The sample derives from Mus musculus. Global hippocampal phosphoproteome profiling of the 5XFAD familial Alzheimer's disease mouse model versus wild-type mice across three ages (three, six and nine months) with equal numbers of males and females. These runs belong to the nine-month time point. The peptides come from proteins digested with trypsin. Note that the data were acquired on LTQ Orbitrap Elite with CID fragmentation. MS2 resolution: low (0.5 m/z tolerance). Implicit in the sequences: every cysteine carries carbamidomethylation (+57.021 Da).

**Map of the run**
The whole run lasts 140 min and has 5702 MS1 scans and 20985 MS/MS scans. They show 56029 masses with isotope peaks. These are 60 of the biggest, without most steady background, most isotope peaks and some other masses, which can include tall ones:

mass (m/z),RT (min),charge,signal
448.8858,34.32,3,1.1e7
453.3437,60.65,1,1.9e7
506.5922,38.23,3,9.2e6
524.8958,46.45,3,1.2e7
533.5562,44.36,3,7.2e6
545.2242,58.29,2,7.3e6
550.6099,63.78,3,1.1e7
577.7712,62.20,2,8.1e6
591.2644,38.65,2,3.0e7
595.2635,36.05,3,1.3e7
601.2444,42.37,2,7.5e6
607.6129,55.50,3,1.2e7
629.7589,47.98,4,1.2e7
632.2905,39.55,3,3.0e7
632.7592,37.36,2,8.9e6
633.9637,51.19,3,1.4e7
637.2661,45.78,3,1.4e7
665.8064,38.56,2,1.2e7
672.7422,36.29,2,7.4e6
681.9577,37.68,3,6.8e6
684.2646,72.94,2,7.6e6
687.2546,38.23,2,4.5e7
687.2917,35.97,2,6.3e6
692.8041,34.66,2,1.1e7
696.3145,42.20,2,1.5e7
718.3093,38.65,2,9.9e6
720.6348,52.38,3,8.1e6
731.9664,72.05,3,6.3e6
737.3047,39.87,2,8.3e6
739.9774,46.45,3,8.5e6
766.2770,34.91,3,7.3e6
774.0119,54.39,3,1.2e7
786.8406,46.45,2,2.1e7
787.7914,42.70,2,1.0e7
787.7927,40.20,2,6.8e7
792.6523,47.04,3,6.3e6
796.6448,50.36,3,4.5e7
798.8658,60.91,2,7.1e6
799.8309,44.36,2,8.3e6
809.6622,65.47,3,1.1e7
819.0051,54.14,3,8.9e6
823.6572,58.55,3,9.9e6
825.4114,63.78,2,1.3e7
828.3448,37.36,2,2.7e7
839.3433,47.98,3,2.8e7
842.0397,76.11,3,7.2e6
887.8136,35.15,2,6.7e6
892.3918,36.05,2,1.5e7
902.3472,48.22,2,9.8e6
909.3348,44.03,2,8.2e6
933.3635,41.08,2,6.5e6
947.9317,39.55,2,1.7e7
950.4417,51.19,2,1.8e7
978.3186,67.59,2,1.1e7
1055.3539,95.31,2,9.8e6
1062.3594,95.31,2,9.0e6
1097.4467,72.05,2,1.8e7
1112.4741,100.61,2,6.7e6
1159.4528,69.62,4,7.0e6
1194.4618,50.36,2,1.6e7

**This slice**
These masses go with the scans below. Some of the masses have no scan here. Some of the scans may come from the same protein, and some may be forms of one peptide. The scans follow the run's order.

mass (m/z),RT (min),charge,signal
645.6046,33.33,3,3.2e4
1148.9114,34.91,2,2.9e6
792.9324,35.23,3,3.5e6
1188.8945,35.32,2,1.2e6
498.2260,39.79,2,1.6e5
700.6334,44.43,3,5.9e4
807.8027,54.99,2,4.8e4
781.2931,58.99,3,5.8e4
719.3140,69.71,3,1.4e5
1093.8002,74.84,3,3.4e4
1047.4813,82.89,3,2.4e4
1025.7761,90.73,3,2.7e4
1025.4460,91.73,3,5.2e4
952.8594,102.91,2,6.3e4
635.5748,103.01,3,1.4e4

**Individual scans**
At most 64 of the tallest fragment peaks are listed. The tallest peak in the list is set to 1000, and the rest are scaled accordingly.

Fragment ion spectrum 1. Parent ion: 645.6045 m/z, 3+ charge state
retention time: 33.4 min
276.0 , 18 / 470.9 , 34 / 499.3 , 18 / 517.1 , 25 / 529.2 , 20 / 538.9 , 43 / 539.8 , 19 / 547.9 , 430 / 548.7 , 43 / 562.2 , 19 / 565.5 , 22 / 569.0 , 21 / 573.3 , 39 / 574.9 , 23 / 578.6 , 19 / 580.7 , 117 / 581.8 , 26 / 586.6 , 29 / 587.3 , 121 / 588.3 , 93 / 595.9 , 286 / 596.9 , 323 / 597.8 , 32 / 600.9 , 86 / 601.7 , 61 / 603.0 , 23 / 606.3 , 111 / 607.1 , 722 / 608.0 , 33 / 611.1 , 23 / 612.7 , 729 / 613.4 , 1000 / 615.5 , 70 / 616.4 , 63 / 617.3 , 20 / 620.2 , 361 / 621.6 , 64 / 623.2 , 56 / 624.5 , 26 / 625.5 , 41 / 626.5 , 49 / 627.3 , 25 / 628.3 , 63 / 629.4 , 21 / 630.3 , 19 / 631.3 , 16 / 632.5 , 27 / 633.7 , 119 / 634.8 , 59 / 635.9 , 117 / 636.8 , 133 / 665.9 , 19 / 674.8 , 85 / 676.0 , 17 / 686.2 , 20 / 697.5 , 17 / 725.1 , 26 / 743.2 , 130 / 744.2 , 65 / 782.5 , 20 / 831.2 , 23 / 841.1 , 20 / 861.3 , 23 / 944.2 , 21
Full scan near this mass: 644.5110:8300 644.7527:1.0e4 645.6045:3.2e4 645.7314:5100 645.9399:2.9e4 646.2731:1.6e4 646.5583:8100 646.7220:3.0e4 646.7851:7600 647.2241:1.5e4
Fragment matches:
m/z 628.3: y5+
m/z 470.9: y8++
m/z 547.9: y10++
m/z 674.8: y12++
m/z 587.3: b5+
m/z 606.3: b16+++
m/z 743.2: b7-H3PO4+
m/z 613.4: parent-H3PO4+++
m/z 629.4: y5+ M+1
m/z 744.2: b7-H3PO4+ M+1
Best match: GREEDSS[Phospho]PGPQSQSHRT
Assignment confidence: moderate
Alternatives: GREEDS[Phospho]SPGPQSQSHRT (very low)
Source protein: U2 small nuclear ribonucleoprotein auxiliary factor 35 kDa subunit-related protein 2-like (Zrsr2-ps1, Q64707)

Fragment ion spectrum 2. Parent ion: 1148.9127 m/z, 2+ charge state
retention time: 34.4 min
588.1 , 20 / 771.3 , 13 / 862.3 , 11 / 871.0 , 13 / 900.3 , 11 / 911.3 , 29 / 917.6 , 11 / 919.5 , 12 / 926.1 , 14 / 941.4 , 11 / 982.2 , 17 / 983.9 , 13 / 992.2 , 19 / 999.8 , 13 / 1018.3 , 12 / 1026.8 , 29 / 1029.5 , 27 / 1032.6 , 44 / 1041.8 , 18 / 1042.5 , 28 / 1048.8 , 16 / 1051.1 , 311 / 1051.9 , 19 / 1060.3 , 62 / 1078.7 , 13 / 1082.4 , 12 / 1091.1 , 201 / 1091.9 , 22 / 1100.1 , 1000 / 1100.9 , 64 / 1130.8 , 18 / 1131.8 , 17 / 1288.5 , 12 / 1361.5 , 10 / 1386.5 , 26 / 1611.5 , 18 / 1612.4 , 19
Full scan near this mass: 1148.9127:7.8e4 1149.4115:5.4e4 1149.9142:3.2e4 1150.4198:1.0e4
Fragment matches:
m/z 588.1: y5+
m/z 911.3: y7+
m/z 1386.5: b13+
m/z 1032.6: b18++
m/z 771.3: b8-H3PO4+
m/z 900.3: b9-H3PO4+
m/z 1029.5: b10-H3PO4+
m/z 1288.5: b13-H3PO4+
m/z 1611.5: b15-H3PO4+
m/z 1100.1: parent-H3PO4++
m/z 1612.4: b15-H3PO4+ M+1
Best match: AEEEGGS[Phospho]EEEGSDRS[Phospho]PQESK
Assignment confidence: moderate
Alternatives: AEEEGGSEEEGS[Phospho]DRS[Phospho]PQESK (very low)
Source protein: Neurofilament medium polypeptide (Nefm, P08553)

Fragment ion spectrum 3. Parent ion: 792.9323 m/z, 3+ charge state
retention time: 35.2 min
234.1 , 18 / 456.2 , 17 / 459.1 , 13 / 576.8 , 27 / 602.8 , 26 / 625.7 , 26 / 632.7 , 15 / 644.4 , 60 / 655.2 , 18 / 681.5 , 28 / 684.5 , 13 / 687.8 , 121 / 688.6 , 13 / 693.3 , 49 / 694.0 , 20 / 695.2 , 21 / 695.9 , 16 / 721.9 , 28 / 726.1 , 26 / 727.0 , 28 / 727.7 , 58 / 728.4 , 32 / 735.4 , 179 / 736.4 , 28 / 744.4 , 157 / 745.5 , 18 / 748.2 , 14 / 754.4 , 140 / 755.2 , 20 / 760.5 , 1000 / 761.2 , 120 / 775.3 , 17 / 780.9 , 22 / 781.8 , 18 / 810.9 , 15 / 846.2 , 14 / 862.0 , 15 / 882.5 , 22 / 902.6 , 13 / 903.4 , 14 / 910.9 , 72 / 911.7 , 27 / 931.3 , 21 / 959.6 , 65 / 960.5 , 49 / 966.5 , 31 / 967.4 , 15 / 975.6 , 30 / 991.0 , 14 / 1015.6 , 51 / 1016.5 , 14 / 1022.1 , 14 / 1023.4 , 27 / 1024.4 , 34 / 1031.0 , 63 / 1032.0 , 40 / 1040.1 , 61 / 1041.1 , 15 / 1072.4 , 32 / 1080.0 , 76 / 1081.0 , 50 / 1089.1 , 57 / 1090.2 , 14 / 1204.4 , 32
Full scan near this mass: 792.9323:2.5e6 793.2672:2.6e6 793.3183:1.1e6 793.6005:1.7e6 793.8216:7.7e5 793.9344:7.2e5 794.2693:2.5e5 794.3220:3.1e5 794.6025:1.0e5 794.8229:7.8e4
Fragment matches:
m/z 625.7: y10++
m/z 754.4: y12++
m/z 931.3: y15++
m/z 1024.4: y17++
m/z 1089.1: y18++
m/z 1072.4: b18++
m/z 576.8: y10-H3PO4++
m/z 882.5: y15-H3PO4++
m/z 910.9: y16-H3PO4++
m/z 975.6: y17-H3PO4++
m/z 1040.1: y18-H3PO4++
m/z 1023.4: b18-H3PO4++
m/z 760.5: parent-H3PO4+++
Best match: AEEEGGS[Phospho]EEEGS[Phospho]DRS[Phospho]PQESK
Assignment confidence: very high
Alternatives: none found
Source protein: Neurofilament medium polypeptide (Nefm, P08553)

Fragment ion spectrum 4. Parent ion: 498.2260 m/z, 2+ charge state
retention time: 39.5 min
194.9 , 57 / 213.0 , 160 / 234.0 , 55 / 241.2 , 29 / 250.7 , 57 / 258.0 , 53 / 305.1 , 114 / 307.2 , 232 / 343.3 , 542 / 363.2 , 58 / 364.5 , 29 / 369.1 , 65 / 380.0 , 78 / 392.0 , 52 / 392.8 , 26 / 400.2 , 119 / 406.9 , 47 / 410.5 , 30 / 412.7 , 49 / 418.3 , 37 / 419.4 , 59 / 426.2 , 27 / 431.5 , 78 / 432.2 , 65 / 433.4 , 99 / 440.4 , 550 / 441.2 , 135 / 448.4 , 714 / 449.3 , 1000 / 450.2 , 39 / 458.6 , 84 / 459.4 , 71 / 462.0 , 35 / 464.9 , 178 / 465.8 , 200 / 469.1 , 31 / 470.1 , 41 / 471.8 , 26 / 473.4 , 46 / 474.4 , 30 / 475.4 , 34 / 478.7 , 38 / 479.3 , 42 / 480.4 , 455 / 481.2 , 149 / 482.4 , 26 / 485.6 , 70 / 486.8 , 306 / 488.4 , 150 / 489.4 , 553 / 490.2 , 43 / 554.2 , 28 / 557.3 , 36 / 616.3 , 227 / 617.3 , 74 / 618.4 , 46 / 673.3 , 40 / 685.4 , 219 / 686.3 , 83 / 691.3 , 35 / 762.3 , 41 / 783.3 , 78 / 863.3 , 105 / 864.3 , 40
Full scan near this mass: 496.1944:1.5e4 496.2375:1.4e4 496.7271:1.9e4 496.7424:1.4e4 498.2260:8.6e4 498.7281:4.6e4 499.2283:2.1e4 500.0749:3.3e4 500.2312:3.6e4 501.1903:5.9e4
Fragment matches:
m/z 234.0: y2+
m/z 305.1: y3+
m/z 418.3: y4+
m/z 616.3: y6+
m/z 783.3: y7+
m/z 440.4: y8++
m/z 213.0: b2+
m/z 380.0: b3+
m/z 691.3: b6+
m/z 762.3: b7+
m/z 400.2: y4-H2O+
m/z 685.4: y7-H3PO4+
m/z 343.3: y7-H3PO4++
m/z 863.3: y8-NH3+
m/z 194.9: b2-H2O+
m/z 449.3: parent-H3PO4++
m/z 489.4: parent-H2O++
m/z 617.3: y6+ M+1
m/z 686.3: y7-H3PO4+ M+1
m/z 864.3: y8-NH3+ M+1
Best match: DPS[Phospho]PTLASK
Assignment confidence: very high
Alternatives: none found
Source protein: Signal-induced proliferation-associated 1-like protein 1 (Sipa1l1, Q8C0T5)

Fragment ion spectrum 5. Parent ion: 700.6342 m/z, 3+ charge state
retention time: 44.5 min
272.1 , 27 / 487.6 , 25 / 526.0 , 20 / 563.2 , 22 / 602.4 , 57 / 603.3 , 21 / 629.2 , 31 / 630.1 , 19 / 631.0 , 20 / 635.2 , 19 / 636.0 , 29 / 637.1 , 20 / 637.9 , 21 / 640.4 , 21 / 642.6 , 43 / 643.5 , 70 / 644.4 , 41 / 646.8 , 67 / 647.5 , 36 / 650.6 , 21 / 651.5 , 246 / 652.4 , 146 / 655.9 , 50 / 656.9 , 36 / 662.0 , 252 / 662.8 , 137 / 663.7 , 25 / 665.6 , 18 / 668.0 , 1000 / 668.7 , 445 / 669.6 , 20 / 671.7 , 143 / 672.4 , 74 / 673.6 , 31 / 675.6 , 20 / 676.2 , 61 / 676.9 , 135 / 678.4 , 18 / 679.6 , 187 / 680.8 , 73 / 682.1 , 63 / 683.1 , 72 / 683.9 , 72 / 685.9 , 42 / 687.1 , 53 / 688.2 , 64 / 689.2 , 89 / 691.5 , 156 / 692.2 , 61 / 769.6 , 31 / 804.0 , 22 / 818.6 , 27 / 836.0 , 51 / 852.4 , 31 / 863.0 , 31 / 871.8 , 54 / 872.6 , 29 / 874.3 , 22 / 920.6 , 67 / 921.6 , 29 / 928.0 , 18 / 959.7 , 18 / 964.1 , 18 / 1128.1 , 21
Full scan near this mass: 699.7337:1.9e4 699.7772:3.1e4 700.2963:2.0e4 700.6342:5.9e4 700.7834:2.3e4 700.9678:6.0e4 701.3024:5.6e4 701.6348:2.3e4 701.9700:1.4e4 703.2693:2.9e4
Fragment matches:
m/z 671.7: y12++
m/z 818.6: y14++
m/z 676.9: b12++
m/z 863.0: b15++
m/z 769.6: y14-H3PO4++
m/z 563.2: b11-H3PO4++
m/z 692.2: b13-H3PO4++
m/z 668.0: parent-H3PO4+++
Best match: IM[Oxidation]GFHRPGSGS[Phospho]EEENQTK
Assignment confidence: low
Alternatives: IM[Oxidation]GFHRPGS[Phospho]GSEEENQTK (low)
Source protein: Guided entry of tail-anchored proteins factor CAMLG (Camlg, P49070)

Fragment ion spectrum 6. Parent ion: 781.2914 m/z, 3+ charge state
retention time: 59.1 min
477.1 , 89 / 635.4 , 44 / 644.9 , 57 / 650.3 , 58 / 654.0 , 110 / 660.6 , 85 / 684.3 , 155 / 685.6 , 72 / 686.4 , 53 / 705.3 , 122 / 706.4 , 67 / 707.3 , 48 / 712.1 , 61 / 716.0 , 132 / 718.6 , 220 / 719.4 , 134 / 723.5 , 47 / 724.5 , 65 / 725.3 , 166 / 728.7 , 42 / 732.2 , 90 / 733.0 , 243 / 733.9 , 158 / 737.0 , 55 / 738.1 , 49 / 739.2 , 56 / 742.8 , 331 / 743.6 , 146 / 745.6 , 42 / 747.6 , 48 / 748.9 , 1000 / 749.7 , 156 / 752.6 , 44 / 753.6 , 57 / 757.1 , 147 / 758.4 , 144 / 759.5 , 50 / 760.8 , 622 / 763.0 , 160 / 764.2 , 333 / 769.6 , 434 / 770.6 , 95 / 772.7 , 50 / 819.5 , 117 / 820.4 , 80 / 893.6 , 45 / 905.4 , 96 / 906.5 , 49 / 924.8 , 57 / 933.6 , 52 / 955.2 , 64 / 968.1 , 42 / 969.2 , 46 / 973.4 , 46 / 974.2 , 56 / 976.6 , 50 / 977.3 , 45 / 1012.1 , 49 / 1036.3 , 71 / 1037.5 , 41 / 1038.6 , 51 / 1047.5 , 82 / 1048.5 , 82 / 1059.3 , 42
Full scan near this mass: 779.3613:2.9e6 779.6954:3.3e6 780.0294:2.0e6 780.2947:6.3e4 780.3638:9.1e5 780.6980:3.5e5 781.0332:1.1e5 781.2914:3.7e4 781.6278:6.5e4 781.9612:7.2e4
Fragment matches:
m/z 477.1: y4+
m/z 635.4: y6+
m/z 1059.3: y9+
m/z 654.0: y11++
m/z 819.5: y14++
m/z 705.3: b6+
m/z 905.4: b8+
m/z 1036.3: b9+
m/z 725.3: b13-H3PO4++
m/z 748.9: parent-H3PO4+++
m/z 706.4: b6+ M+1
m/z 906.5: b8+ M+1
m/z 1037.5: b9+ M+1
Best match: TQCPAFAEMSCS[Phospho]PCGTSDQK
Assignment confidence: moderate
Alternatives: TQCPAFAEMS[Phospho]CSPCGTSDQK (very low)
Source protein: HECT domain E3 ubiquitin protein ligase 4 (Hectd4, E9Q2E4), if the peptide is right

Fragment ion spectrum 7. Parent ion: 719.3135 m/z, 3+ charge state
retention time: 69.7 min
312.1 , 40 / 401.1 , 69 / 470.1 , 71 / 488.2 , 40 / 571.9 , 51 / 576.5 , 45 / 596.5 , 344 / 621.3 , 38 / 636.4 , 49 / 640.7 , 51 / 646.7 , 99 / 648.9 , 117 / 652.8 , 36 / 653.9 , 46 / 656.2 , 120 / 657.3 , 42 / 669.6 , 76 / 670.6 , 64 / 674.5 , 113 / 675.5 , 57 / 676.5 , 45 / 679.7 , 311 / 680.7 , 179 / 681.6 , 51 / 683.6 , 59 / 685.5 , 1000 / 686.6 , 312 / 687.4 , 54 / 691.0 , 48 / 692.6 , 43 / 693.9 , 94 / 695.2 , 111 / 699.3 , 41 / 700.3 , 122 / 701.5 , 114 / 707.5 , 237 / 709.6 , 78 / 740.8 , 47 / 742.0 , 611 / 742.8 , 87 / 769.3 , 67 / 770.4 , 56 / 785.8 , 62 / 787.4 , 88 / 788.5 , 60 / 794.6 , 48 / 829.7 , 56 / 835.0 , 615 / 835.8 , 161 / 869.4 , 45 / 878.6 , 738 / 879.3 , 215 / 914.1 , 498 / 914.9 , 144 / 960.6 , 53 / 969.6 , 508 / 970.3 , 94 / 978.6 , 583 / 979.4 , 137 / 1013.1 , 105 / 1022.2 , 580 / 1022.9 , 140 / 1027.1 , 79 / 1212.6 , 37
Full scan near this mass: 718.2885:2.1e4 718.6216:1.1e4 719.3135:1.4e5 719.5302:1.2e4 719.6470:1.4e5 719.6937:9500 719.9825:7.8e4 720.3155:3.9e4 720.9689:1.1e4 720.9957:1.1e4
Fragment matches:
m/z 685.5: y11++
m/z 742.0: y12++
m/z 835.0: y13++
m/z 878.6: y14++
m/z 914.1: y15++
m/z 978.6: y16++
m/z 1022.2: y17++
m/z 401.1: b4+
m/z 488.2: b5+
m/z 674.5: b6+
m/z 787.4: b7+
m/z 636.4: y11-H3PO4++
m/z 785.8: y13-H3PO4++
m/z 969.6: y16-H2O++
m/z 1013.1: y17-H2O++
m/z 312.1: b3-H2O+
m/z 656.2: b6-H2O+
m/z 769.3: b7-H2O+
m/z 657.3: b6-H2O+ M+1
m/z 675.5: b6+ M+1
Best match: ISEASWLPEEHYSSS[Phospho]PEK
Assignment confidence: low
Alternatives: ISEASWLPEEHY[Phospho]SSSPEK (very low); ISEASWLPEEHYS[Phospho]SSPEK (very low); ISEASWLPEEHYSS[Phospho]SPEK (very low)
Source protein: DmX-like protein 1 (Dmxl1, Q6PNC0)

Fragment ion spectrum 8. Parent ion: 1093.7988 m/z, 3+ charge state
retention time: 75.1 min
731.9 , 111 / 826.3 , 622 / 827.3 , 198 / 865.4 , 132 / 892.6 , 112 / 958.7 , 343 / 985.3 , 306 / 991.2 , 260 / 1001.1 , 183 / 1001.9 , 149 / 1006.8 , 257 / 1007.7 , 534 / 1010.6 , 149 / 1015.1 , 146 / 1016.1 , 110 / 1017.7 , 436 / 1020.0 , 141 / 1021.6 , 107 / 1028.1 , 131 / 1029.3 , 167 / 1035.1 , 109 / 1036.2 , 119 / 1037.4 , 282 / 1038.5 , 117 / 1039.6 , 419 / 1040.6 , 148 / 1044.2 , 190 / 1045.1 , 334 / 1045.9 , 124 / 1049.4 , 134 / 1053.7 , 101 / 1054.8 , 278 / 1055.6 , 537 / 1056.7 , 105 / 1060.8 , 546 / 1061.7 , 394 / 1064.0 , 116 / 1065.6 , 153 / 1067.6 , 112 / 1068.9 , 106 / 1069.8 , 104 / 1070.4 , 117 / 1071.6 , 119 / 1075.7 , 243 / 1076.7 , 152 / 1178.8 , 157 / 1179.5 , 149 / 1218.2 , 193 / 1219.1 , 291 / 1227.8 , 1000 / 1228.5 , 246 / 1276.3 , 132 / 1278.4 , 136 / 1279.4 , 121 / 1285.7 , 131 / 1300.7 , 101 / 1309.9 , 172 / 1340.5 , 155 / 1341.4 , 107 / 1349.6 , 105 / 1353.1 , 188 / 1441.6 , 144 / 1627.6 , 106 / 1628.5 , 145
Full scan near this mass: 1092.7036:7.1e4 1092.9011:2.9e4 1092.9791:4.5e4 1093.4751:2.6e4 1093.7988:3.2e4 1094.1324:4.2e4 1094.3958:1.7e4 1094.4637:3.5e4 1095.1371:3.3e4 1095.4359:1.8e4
Fragment matches:
m/z 865.4: y9+
m/z 1037.4: y11+
m/z 1278.4: y13+
m/z 1179.5: y22++
m/z 1227.8: y23++
m/z 826.3: b8+
m/z 1627.6: b15+
m/z 1060.8: parent-H3PO4+++
m/z 827.3: b8+ M+1
m/z 1038.5: y11+ M+1
m/z 1279.4: y13+ M+1
Best match: VGVDPDQDPPPNNDS[Phospho]FQVLQGDGMDSVGGSR
Assignment confidence: low
Alternatives: none found
Source protein: Sodium/hydrogen exchanger 7 (Slc9a7, Q8BLV3), if the peptide is right

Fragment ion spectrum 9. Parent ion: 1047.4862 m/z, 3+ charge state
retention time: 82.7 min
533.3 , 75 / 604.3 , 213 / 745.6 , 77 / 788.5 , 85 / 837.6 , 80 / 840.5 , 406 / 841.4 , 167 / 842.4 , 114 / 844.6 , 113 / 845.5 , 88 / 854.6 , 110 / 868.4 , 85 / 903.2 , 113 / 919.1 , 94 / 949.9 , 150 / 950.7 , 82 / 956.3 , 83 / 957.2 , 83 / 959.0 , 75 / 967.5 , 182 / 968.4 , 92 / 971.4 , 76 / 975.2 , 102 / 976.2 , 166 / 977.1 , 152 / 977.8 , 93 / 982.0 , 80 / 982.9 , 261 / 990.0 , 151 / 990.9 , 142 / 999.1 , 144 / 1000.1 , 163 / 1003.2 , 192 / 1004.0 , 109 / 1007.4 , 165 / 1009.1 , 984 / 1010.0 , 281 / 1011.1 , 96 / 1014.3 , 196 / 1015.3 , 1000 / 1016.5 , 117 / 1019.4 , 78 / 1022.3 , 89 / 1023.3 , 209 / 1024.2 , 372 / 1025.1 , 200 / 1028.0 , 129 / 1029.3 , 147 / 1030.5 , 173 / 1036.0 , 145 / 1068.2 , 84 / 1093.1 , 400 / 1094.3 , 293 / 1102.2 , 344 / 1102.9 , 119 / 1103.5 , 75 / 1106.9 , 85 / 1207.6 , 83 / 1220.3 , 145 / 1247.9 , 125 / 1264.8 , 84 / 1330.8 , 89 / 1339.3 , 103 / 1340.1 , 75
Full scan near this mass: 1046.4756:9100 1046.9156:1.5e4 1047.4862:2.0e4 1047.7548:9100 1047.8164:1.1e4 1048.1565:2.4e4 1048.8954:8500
Fragment matches:
m/z 533.3: y5+
m/z 840.5: y8+
m/z 1007.4: y9+
m/z 1207.6: y11+
m/z 982.9: y18++
m/z 1220.3: y22++
m/z 745.6: b12++
m/z 903.2: b15++
m/z 967.5: b16++
m/z 1024.2: b17++
m/z 1247.9: b21++
m/z 868.4: b7-H3PO4+
m/z 975.2: b17-H3PO4++
m/z 1102.2: b19-H3PO4++
m/z 837.6: b22-H3PO4+++
m/z 604.3: b5-H3PO4+ or y11++
m/z 841.4: y8+ M+1
Best match: HQVRT[Phospho]PS[Phospho]PLALEDTVELSS[Phospho]PPLSPTTK
Assignment confidence: low
Alternatives: HQVRTPS[Phospho]PLALEDT[Phospho]VELSS[Phospho]PPLSPTTK (very low); HQVRT[Phospho]PSPLALEDT[Phospho]VELSS[Phospho]PPLSPTTK (very low)
Source protein: Lymphocyte-specific protein 1 (Lsp1, P19973), if the peptide is right

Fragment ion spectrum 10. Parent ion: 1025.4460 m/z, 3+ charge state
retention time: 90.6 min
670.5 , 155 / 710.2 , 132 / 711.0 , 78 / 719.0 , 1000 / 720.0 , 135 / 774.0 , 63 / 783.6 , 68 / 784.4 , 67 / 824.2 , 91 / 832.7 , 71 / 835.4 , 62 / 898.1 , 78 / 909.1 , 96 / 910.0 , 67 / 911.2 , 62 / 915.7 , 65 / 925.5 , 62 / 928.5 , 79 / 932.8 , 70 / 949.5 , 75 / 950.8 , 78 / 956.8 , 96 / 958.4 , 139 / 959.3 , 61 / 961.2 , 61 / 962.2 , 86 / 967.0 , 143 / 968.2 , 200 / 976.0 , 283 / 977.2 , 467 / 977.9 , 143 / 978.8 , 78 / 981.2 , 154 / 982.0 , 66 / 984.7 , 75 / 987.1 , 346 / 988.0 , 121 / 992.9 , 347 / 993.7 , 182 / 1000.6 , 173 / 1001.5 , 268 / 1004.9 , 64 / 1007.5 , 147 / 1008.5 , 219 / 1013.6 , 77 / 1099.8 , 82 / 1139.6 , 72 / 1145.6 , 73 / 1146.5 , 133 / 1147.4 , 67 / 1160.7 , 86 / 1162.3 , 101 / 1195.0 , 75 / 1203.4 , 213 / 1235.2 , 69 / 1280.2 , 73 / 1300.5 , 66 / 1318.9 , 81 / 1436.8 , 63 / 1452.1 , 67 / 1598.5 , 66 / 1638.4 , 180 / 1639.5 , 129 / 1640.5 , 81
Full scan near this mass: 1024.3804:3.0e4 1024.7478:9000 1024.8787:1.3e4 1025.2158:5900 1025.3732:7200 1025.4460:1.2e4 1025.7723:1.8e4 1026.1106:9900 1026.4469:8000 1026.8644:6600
Fragment matches:
m/z 670.5: y6+
m/z 783.6: y7+
m/z 1139.6: y10+
m/z 1436.8: y13+
m/z 719.0: y13++
m/z 832.7: y15++
m/z 898.1: y16++
m/z 1235.2: y22++
m/z 1318.9: y23++
m/z 1280.2: b10+
m/z 1638.4: b13+
m/z 968.2: b16++
m/z 1146.5: b19++
m/z 1203.4: b20++
m/z 1007.5: y9-H2O+
m/z 1008.5: y9-NH3+
m/z 992.9: parent-H3PO4+++
m/z 1639.5: b13+ M+1
Best match: CYDS[Phospho]PPSS[Phospho]PEMNIPSLNNQLPVDAIR
Assignment confidence: low
Alternatives: CYDS[Phospho]PPS[Phospho]SPEMNIPSLNNQLPVDAIR (very low); CYDSPPS[Phospho]S[Phospho]PEMNIPSLNNQLPVDAIR (very low)
Source protein: Protein PALS2 (Pals2, Q9JLB0)

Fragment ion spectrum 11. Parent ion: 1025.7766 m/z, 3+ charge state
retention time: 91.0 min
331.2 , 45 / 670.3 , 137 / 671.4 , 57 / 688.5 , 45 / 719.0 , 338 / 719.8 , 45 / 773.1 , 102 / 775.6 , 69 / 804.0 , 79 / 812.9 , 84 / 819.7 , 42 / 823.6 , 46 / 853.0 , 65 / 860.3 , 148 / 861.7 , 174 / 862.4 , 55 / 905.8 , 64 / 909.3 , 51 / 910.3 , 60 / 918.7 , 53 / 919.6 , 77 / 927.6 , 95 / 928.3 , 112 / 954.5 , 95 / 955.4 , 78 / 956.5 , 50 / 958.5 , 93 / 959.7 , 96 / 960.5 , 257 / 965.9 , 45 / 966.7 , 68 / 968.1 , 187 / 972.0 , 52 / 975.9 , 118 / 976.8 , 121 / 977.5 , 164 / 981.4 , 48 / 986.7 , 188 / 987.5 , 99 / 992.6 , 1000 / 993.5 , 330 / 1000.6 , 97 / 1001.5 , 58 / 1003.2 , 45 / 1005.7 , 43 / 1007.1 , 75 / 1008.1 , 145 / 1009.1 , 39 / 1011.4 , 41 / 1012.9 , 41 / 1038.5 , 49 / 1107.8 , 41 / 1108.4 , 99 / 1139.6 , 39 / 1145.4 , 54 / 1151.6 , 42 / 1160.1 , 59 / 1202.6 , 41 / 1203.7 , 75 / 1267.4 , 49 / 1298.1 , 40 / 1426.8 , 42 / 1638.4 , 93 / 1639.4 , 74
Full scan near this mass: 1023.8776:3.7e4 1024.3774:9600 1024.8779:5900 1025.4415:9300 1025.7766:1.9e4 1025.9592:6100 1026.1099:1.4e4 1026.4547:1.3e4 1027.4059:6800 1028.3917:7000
Fragment matches:
m/z 670.3: y6+
m/z 1139.6: y10+
m/z 719.0: y13++
m/z 775.6: y14++
m/z 1638.4: b13+
m/z 968.1: b16++
m/z 823.6: y15-H2O++
m/z 919.6: b16-H3PO4++
m/z 976.8: b17-H3PO4++
m/z 1202.6: b21-H3PO4++
m/z 992.6: parent-H3PO4+++
m/z 671.4: y6+ M+1
m/z 1639.4: b13+ M+1
Best match: CYDS[Phospho]PPSS[Phospho]PEMNIPSLNNQLPVDAIR at M+1
Assignment confidence: very low
Alternatives: CYDS[Phospho]PPS[Phospho]SPEMNIPSLNNQLPVDAIR at M+1 (very low); CYDSPPS[Phospho]S[Phospho]PEMNIPSLNNQLPVDAIR at M+1 (very low)
Source protein: Protein PALS2 (Pals2, Q9JLB0), if the peptide is right

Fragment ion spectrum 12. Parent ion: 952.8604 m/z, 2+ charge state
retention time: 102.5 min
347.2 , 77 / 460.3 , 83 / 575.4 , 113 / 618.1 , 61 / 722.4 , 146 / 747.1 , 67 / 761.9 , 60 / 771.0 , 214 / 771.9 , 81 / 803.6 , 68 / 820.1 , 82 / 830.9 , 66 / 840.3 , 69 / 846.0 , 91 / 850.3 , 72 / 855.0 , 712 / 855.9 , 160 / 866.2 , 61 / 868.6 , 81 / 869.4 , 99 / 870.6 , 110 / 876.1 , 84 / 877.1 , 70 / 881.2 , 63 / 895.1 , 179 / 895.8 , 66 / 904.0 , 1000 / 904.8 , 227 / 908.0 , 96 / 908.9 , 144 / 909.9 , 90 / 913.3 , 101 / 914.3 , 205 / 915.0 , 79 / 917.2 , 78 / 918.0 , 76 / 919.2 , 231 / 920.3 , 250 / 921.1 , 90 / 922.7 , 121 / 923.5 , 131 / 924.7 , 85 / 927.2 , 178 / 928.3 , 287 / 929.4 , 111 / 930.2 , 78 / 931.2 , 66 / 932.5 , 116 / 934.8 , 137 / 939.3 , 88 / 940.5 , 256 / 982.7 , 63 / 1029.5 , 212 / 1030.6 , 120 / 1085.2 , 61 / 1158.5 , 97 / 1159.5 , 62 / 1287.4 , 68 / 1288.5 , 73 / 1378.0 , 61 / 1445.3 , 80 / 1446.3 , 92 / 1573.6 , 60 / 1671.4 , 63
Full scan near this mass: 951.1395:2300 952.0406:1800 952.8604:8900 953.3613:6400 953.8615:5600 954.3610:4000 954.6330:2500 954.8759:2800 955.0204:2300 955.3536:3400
Fragment matches:
m/z 347.2: y3+
m/z 460.3: y4+
m/z 575.4: y5+
m/z 722.4: y6+
m/z 869.4: y7+
m/z 1029.5: y8+
m/z 1158.5: y9+
m/z 1287.4: y10+
m/z 917.2: y14++
m/z 618.1: b5+
m/z 747.1: b6+
m/z 876.1: b7+
m/z 1445.3: b11+
m/z 1671.4: b13+
m/z 820.1: y13-H3PO4++
m/z 1085.2: b9-H3PO4+
m/z 1573.6: b13-H3PO4+
m/z 868.6: y14-H3PO4++ or y13++
m/z 904.0: parent-H3PO4++
m/z 1030.6: y8+ M+1
m/z 1159.5: y9+ M+1
Best match: APS[Phospho]S[Phospho]DEECFFDLLSK
Assignment confidence: very high
Alternatives: none found
Source protein: G-protein-signaling modulator 1 (Gpsm1, Q6IR34)

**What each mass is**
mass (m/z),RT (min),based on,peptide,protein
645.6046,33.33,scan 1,GREEDSS[Phospho]PGPQSQSHRT (site uncertain),Zrsr2-ps1
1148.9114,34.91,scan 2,AEEEGGS[Phospho]EEEGSDRS[Phospho]PQESK (site uncertain),Nefm
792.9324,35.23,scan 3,AEEEGGS[Phospho]EEEGS[Phospho]DRS[Phospho]PQESK,Nefm
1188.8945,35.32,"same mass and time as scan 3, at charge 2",AEEEGGS[Phospho]EEEGS[Phospho]DRS[Phospho]PQESK,Nefm
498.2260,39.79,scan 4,DPS[Phospho]PTLASK,Sipa1l1
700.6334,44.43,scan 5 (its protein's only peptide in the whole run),IM[Oxidation]GFHRPGSGS[Phospho]EEENQTK (site uncertain),Camlg (rests on one peptide)
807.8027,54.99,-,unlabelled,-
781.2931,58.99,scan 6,TQCPAFAEMSCS[Phospho]PCGTSDQK (uncertain),"Hectd4, if the peptide is right"
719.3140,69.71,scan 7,ISEASWLPEEHYSSS[Phospho]PEK (site uncertain),Dmxl1
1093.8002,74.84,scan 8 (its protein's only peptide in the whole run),VGVDPDQDPPPNNDS[Phospho]FQVLQGDGMDSVGGSR (uncertain),"Slc9a7, if the peptide is right (rests on one peptide)"
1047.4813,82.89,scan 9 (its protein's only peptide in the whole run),HQVRT[Phospho]PS[Phospho]PLALEDTVELSS[Phospho]PPLSPTTK (only a guess),"Lsp1, if the peptide is right (rests on one peptide)"
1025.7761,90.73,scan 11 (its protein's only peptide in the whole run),CYDS[Phospho]PPSS[Phospho]PEMNIPSLNNQLPVDAIR at M+1 (only a guess),"Pals2, if the peptide is right (rests on one peptide)"
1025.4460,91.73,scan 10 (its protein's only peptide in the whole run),CYDS[Phospho]PPSS[Phospho]PEMNIPSLNNQLPVDAIR (site uncertain),Pals2 (rests on one peptide)
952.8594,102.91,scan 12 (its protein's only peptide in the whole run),APS[Phospho]S[Phospho]DEECFFDLLSK,Gpsm1 (rests on one peptide)
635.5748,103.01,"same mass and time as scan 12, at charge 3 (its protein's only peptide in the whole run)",APS[Phospho]S[Phospho]DEECFFDLLSK,Gpsm1 (rests on one peptide)